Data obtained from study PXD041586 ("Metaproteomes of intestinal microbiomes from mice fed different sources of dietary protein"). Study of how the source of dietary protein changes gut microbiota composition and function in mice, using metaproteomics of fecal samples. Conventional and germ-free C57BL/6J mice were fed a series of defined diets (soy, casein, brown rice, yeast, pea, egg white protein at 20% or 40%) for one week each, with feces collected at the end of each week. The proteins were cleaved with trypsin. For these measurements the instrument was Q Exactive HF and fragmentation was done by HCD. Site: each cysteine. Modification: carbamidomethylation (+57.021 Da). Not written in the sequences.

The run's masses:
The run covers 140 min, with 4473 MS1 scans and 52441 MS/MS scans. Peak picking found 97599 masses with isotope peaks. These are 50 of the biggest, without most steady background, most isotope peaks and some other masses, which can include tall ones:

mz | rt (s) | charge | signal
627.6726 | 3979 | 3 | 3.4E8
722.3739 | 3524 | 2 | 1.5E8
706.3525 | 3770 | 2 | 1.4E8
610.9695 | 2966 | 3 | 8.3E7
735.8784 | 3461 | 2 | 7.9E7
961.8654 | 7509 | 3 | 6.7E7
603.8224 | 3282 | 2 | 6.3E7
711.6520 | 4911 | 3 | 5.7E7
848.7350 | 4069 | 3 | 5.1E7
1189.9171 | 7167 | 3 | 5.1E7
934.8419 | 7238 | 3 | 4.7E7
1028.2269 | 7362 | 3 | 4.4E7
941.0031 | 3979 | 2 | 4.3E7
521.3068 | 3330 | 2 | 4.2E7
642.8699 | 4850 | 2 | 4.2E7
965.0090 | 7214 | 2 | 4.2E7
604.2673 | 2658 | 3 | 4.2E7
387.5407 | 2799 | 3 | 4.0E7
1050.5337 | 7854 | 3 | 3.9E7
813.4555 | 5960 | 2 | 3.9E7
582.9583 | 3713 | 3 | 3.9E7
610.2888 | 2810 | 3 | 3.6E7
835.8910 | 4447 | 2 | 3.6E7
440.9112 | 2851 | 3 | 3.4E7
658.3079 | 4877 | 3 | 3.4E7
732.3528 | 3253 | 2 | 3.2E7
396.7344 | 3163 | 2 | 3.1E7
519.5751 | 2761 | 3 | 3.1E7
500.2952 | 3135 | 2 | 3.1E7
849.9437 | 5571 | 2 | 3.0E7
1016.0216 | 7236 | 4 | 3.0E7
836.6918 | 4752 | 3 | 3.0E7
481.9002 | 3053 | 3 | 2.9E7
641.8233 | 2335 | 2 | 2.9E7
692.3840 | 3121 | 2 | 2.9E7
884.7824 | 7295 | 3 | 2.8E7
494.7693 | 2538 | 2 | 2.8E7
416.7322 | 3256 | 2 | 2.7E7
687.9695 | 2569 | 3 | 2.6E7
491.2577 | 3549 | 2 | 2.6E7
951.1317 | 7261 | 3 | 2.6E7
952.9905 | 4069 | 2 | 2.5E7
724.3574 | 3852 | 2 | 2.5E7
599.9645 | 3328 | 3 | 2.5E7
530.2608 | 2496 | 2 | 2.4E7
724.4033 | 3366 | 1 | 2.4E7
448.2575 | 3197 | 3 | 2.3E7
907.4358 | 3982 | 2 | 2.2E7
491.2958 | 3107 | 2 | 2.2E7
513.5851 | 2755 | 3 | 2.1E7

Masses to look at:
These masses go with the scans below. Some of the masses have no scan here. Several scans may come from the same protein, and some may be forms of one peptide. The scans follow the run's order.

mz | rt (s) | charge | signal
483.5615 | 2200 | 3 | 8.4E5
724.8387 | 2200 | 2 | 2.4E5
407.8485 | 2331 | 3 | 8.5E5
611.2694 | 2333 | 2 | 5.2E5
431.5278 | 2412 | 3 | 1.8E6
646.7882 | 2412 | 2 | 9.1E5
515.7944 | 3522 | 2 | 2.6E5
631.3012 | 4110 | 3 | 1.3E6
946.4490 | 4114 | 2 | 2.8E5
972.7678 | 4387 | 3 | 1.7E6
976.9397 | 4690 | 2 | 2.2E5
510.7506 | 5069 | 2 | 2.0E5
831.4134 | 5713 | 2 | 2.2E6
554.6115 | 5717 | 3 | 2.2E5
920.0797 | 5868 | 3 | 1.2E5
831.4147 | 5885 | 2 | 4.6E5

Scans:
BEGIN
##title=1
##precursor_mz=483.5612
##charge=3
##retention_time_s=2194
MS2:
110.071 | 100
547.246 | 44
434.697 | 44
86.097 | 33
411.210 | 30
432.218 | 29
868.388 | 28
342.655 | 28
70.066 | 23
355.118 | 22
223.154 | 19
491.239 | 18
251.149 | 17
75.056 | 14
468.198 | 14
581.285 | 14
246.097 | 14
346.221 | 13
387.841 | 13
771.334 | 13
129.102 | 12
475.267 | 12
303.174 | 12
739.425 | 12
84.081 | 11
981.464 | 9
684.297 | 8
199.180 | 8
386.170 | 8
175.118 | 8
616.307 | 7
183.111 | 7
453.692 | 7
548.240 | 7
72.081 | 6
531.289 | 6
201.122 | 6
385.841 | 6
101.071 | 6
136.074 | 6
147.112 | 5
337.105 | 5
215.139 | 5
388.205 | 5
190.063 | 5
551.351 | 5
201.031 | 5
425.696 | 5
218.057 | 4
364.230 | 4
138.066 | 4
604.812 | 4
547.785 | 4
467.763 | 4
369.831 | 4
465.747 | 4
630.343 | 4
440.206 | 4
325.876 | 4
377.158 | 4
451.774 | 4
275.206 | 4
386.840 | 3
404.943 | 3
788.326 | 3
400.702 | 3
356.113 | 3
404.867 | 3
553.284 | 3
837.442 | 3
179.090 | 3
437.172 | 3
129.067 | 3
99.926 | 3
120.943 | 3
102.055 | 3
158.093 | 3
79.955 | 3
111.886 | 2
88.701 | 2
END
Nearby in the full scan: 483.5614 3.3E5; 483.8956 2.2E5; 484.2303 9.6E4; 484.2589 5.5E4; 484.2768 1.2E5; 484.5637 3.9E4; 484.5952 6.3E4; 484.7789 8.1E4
Fragment matches:
y1 +R 175.118
y3 +GA 303.174
y4 +E 432.218
y5 +D 547.246
y6 +H 684.297
y6(2+) 342.655
y7 +S 771.334
y7(2+) 386.170
y8 +P 868.388
y8(2+) 434.697
y9 +L 981.464
y9(2+) 491.239
y10(2+) +I 547.785
y11(2+) +H 616.307
y11(3+) 411.210
b2 +GC 218.057
b3 +H 355.118
b4 +I 468.198
b5 +L 581.285
y1-NH3 158.093
y8-H2O(2+) 425.696
b3-H2O 337.105
a2 190.063
a4 440.206
int GA-CO 101.071
int GA 129.067
int HI-CO 223.154
int HI 251.149
int HIL 364.230
imm. P 70.066
imm. L/I 86.097
imm. E 102.055
imm. H 110.071
Call: GCHILPSHDEGAR
P(correct): 0.99
Protein: Polymeric immunoglobulin receptor (Pigr, O70570, Mus musculus)

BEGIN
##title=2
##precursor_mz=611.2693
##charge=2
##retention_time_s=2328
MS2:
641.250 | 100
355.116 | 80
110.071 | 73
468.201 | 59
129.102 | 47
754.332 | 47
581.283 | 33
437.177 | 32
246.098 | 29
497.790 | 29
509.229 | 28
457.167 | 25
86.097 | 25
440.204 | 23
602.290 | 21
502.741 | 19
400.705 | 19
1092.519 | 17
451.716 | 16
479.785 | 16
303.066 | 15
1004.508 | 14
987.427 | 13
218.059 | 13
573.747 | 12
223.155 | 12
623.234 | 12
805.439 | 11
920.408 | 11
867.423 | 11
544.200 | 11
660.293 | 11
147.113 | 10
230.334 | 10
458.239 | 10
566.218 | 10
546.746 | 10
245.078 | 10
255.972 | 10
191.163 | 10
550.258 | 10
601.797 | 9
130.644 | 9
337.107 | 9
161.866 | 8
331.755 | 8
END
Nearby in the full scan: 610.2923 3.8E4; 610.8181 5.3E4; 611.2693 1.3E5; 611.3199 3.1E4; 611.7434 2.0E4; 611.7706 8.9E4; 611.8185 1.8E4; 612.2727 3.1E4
Relative to scan 1, the neutral mass is about 227.14 Da lighter. The peaks in common include scan 1's b2, b3, b4 and b5. Shifted by that mass, divided by the ion's charge: scan 1's y6 to 457.167 (y4 here), y7 to 544.200 (y5 here), y8 to 641.250 (y6 here), y9 to 754.332 (y7 here), y11(2+) to 502.741 (y9(2+) here).
Fragment matches:
y4 457.167
y5 +S 544.200
y6 +P 641.250
y7 +L 754.332
y8 +I 867.423
y9(2+) +H 502.741
b2 +GC 218.059
b3 +H 355.116
b4 +I 468.201
b5 +L 581.283
b8(2+) +PSH 451.716
b9(2+) +D 509.229
b10(2+) +E 573.747
y6-H2O 623.234
b3-H2O 337.107
a4 440.204
int DE 245.078
int PSHD 437.177
int PSHDE 566.218
imm. L/I 86.097
imm. H 110.071
Call: GCHILPSHDEG
P(correct): 0.99
Protein: Polymeric immunoglobulin receptor (Pigr, O70570, Mus musculus)

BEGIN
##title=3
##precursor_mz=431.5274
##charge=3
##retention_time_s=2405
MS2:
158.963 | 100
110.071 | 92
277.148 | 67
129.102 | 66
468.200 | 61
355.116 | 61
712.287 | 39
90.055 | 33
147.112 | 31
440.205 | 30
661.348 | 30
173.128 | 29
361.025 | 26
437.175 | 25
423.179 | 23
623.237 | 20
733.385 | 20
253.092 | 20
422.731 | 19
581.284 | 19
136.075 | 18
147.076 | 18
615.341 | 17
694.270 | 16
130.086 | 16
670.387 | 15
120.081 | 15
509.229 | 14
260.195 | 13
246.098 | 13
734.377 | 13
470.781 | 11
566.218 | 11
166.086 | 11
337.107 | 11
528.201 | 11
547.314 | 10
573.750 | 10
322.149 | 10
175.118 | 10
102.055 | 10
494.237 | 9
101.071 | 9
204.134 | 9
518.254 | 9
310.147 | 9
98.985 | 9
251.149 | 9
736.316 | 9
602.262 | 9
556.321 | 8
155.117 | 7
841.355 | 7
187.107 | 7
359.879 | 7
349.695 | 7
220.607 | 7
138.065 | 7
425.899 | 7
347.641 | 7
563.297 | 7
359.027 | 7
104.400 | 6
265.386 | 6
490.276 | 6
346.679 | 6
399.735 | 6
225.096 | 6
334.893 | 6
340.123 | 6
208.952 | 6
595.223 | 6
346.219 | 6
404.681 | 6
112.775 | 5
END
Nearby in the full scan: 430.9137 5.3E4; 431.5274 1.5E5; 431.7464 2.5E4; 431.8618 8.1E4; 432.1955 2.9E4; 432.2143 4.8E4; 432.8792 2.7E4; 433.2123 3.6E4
Relative to scan 2, this peptide measures about 71.04 Da heavier. The peaks in common include that scan's b3, b4, b5, b9(2+) and b10(2+). Moved by the same mass: that scan's y4 to 528.201 (y5 here), y6 to 712.287 (y7 here).
Fragment matches:
y1 +A 90.055
y2 +G 147.076
y5 +HDE 528.201
y7 +PS 712.287
b3 +GCH 355.116
b4 +I 468.200
b5 +L 581.284
b9(2+) 509.229
b10(2+) +E 573.750
b11(2+) +G 602.262
y7-H2O 694.270
y7-H2O(2+) 347.641
b3-H2O 337.107
a4 440.205
int PSH 322.149
int SHD 340.123
int PSHD 437.175
int PSHDE 566.218
int PSHDEG 623.237
imm. E 102.055
imm. H 110.071
Call: GCHILPSHDEGA
P(correct): 0.99
Protein: Polymeric immunoglobulin receptor (Pigr, O70570, Mus musculus)

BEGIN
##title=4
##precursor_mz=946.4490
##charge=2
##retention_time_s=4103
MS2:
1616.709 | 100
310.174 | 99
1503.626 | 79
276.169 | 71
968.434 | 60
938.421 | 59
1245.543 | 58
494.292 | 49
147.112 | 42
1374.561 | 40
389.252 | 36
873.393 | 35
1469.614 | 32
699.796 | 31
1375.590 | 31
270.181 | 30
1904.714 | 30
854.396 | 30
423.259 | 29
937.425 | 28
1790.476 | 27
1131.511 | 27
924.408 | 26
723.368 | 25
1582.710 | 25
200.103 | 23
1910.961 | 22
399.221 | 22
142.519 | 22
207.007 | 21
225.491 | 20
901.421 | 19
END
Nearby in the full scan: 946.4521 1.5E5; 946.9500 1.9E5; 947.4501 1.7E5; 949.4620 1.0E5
Fragment matches:
y1 +K 147.112
y2 +Y 310.174
y3 +L 423.259
y4 +A 494.292
y6 +ND 723.368
y7 +M 854.396
y8 +N 968.434
y9 +Y 1131.511
y10 +N 1245.543
y12 +EE 1503.626
y13 +L 1616.709
b2 +FK 276.169
b3 +L 389.252
b11(2+) 699.796
b12 +A 1469.614
b13 +L 1582.710
b14(2+) +Y 873.393
prec-H2O(2+) 937.425
Call: FKLEENYNMNDALYK
P(correct): 0.99
Protein: Serpin B6 (Serpinb6, Q60854, Mus musculus)

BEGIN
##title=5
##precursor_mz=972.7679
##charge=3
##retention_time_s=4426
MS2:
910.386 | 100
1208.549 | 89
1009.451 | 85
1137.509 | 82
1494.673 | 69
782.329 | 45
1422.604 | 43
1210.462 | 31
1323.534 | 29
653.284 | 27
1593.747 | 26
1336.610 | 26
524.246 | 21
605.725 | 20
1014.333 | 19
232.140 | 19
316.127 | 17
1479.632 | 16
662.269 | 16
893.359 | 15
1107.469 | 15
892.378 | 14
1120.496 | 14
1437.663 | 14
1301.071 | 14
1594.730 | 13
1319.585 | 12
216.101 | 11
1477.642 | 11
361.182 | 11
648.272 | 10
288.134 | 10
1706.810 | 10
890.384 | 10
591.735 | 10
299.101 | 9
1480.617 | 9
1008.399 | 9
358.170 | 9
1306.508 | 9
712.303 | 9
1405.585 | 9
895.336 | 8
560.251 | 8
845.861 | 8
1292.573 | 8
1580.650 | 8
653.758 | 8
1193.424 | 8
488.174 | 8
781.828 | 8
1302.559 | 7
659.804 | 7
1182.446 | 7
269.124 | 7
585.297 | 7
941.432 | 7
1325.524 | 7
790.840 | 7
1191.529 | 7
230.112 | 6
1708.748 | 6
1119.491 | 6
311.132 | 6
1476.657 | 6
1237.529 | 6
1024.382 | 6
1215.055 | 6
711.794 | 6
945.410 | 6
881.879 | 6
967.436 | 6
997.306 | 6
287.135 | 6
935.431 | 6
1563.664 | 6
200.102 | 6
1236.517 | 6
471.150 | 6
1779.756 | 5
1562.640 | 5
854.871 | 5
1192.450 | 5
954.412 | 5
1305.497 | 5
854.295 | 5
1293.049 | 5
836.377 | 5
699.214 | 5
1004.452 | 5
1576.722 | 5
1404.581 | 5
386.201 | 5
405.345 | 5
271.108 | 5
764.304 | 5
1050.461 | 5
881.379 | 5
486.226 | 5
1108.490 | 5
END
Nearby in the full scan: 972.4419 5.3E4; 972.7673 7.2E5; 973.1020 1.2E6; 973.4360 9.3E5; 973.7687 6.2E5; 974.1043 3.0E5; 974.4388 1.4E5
Fragment matches:
y2 +GR 232.140
y3 +E 361.182
y4 +Y 524.246
y5 +E 653.284
y6 +E 782.329
y7 +Q 910.386
y8 +V 1009.451
y9 +Q 1137.509
y10 +A 1208.549
y11 +Q 1336.610
y12 +T 1437.663
y13 +G 1494.673
y14 +V 1593.747
y15 +L 1706.810
y22(2+) 1215.055
y24(2+) +GD 1301.071
b2 +WE 316.127
b4 +GD 488.174
b8 854.295
b9 +C 1014.333
b11 +PV 1210.462
b11(2+) 605.725
b12 +L 1323.534
b12(2+) 662.269
b13 +V 1422.604
b13(2+) 711.794
b14 +G 1479.632
b15 +T 1580.650
b15(2+) 790.840
b16 +Q 1708.748
b16(2+) 854.871
b17 +A 1779.756
b17(2+) 890.384
b18(2+) +Q 954.412
y6-H2O 764.304
y7-H2O 892.378
y7-NH3 893.359
y9-H2O 1119.491
y9-NH3 1120.496
y9-H2O(2+) 560.251
y10-NH3 1191.529
y11-NH3 1319.585
y11-H2O(2+) 659.804
y13-H2O 1476.657
y13-NH3 1477.642
y14-NH3 1576.722
y24-NH3(2+) 1292.573
b9-NH3 997.306
b11-H2O 1192.450
b11-NH3 1193.424
b12-NH3 1306.508
b12-NH3(2+) 653.758
b13-H2O 1404.581
b13-NH3 1405.585
b15-H2O 1562.640
b15-NH3 1563.664
b15-H2O(2+) 781.828
b16-H2O(2+) 845.861
b17-H2O(2+) 881.379
b17-NH3(2+) 881.879
b18-H2O(2+) 945.410
a2 288.134
int QA 200.102
int TQ 230.112
int GTQ-H2O 269.124
int GTQ 287.135
int GTQA 358.170
int VGTQ 386.201
b13(2+) 13C 712.303
Call: WEGDGN[+0.9840]GHCPVLVGTQAQVQEEYEGR
P(correct): 0.95
Protein: Polymeric immunoglobulin receptor (Pigr, O70570, Mus musculus)

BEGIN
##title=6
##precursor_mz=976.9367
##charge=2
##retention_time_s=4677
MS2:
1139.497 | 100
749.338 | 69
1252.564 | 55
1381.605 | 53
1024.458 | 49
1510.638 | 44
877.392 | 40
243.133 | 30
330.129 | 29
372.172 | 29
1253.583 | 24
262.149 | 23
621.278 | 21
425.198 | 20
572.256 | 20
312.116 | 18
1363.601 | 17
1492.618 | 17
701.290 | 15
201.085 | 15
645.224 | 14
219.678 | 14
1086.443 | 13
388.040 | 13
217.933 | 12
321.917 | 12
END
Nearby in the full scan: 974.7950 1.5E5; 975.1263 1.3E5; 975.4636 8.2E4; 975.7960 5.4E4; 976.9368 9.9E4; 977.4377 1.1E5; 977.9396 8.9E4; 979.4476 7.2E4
Fragment matches:
y2 +SR 262.149
y5 +TEE 621.278
y7 +GA 749.338
y8 +Q 877.392
y9 +F 1024.458
y10 +D 1139.497
y11 +L 1252.564
y12 +E 1381.605
y13 +E 1510.638
b2 +EA 201.085
b3 +E 330.129
b5 +LE 572.256
b6 +E 701.290
y12-H2O 1363.601
y13-H2O 1492.618
b3-H2O 312.116
b4-H2O 425.198
int EL 243.133
int ELE 372.172
Call: EAELEELDFQGATEESR
P(correct): 0.99
Protein: Serpin B6 (Serpinb6, Q60854, Mus musculus)

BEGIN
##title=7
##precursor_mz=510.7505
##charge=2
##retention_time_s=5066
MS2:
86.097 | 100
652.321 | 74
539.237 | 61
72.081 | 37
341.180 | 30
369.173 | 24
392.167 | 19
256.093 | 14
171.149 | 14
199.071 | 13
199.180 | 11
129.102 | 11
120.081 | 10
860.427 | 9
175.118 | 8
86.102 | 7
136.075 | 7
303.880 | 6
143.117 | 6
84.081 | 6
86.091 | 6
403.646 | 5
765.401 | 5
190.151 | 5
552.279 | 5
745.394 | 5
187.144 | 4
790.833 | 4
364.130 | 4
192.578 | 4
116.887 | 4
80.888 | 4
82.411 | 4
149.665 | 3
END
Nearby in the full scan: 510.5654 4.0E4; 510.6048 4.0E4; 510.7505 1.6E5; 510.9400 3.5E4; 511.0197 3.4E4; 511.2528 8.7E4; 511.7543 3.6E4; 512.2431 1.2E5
Fragment matches:
y1 +R 175.118
y3 +CG 392.167
y4 +F 539.237
y5 +L 652.321
y6 +I 765.401
b2 +TN[-17.0265] 199.071
b3 +G 256.093
b4 +I 369.173
a4 341.180
imm. L/I 86.097
imm. F 120.081
Call: TN[-17.0265]GILFCGR
P(correct): 0.75
Protein: Serpin B6 (Serpinb6, Q60854, Mus musculus), if the peptide is right

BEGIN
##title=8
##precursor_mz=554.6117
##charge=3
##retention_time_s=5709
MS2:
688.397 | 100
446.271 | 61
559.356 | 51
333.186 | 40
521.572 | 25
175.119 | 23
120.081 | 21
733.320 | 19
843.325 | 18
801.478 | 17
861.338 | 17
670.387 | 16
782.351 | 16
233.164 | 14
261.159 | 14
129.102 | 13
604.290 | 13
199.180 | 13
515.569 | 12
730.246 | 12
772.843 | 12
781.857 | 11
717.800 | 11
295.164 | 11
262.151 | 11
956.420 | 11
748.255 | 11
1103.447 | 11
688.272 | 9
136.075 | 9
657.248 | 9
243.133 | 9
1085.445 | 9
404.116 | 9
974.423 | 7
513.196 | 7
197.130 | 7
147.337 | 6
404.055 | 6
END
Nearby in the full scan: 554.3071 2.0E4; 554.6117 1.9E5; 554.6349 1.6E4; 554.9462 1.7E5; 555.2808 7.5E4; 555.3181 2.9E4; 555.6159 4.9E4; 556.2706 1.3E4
Fragment matches:
y1 +R 175.119
y2 +S 262.151
y3 +A 333.186
y4 +L 446.271
y5 +I 559.356
y6 +E 688.397
y7 +I 801.478
b8 748.255
b9 +L 861.338
b10 +I 974.423
y6-H2O 670.387
b6-H2O 513.196
b8-H2O 730.246
b9-H2O 843.325
b10-H2O 956.420
b11-H2O 1085.445
int IE 243.133
Call: GAGTDEGCLIEILASR
P(correct): 0.99
Protein: Annexin A4 (Anxa4, P97429, Mus musculus)

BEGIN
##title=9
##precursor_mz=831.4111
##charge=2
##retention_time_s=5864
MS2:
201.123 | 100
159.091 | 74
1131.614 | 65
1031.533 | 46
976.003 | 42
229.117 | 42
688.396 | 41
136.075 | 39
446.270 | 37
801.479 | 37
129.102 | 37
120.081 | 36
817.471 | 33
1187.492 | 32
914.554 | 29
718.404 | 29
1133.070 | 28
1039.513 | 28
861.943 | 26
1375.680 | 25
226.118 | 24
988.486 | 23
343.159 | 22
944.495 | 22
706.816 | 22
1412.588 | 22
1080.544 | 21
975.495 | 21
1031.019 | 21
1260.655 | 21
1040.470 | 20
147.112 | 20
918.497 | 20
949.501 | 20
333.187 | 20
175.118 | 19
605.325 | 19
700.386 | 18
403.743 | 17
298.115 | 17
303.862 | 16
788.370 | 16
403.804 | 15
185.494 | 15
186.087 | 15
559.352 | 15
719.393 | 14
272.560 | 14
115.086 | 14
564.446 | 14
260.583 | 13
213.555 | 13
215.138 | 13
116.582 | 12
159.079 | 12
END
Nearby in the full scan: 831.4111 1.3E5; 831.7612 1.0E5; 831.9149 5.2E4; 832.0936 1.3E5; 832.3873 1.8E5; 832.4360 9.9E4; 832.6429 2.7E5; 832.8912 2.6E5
Same neutral mass as scan 8, in a different charge state, but 3 min later. Recurring here: that scan's y1, y3, y4, y5, y6 and y7.
Fragment matches:
y1 +R 175.118
y3 +AS 333.187
y4 +L 446.270
y5 +I 559.352
y6 +E 688.396
y7 +I 801.479
y8 +L 914.554
y10 +GC 1131.614
y11 +E 1260.655
y12 +D 1375.680
b3 +GAG 186.087
Call: GAGTDEGCLIEILASR
P(correct): 0.99
Protein: Annexin A4 (Anxa4, P97429, Mus musculus)

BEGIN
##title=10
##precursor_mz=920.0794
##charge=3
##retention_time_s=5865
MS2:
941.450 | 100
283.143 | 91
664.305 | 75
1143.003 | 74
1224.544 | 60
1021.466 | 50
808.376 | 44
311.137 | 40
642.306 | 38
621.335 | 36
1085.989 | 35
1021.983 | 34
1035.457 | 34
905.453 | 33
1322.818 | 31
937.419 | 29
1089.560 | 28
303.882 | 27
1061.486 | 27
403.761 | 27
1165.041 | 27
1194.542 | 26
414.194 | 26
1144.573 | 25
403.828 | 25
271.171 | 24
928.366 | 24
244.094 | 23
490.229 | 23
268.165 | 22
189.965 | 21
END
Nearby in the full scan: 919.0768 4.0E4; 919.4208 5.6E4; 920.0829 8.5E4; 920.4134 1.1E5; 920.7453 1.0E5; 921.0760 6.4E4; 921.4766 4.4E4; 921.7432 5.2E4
Fragment matches:
y5 664.305
y7 +QL 905.453
y17(2+) 941.450
y18(2+) +C 1021.466
y20(2+) +DQ 1143.003
y21(2+) +Y 1224.544
b2 +YF 311.137
a2 283.143
int PAV 268.165
Call: YFYDQCPAVAGYGPIEQLPDYNR + a sodium ion in place of a proton (+21.982 Da) (site open)
P(correct): 0.40
Protein: Cytochrome b-c1 complex subunit 1, mitochondrial (Uqcrc1, Q9CZ13, Mus musculus), if the peptide is right

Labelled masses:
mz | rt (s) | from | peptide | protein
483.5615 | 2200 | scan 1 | GCHILPSHDEGAR | Pigr
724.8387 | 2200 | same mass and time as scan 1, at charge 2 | GCHILPSHDEGAR | Pigr
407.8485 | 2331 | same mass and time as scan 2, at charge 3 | GCHILPSHDEG | Pigr
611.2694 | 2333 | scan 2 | GCHILPSHDEG | Pigr
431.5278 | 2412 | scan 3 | GCHILPSHDEGA | Pigr
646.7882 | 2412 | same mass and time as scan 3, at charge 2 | GCHILPSHDEGA | Pigr
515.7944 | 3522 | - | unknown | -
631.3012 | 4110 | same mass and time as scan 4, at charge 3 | FKLEENYNMNDALYK | Serpinb6
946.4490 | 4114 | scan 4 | FKLEENYNMNDALYK | Serpinb6
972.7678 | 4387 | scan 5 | WEGDGN[+0.9840]GHCPVLVGTQAQVQEEYEGR | Pigr
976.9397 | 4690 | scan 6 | EAELEELDFQGATEESR | Serpinb6
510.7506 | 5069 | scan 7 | TN[-17.0265]GILFCGR (uncertain) | Serpinb6, if the peptide is right
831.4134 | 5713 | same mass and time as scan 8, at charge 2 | GAGTDEGCLIEILASR | Anxa4
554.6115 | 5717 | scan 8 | GAGTDEGCLIEILASR | Anxa4
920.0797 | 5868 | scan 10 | YFYDQCPAVAGYGPIEQLPDYNR with a sodium ion in place of a proton (+21.982 Da) (unlocalised) (only a guess) | Uqcrc1, if the peptide is right
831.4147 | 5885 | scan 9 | GAGTDEGCLIEILASR | Anxa4

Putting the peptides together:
- Scans 1, 2, 3 and 5: 4 peptides of Polymeric immunoglobulin receptor (Pigr, O70570, Mus musculus). These scans cover residues 386-411 and 504-516 of its 771 residues.
- Scans 4 and 6: 2 peptides of Serpin B6 (Serpinb6, Q60854, Mus musculus). These scans cover residues 117-133 and 276-290 of its 378 residues. Scan 7 may belong here too.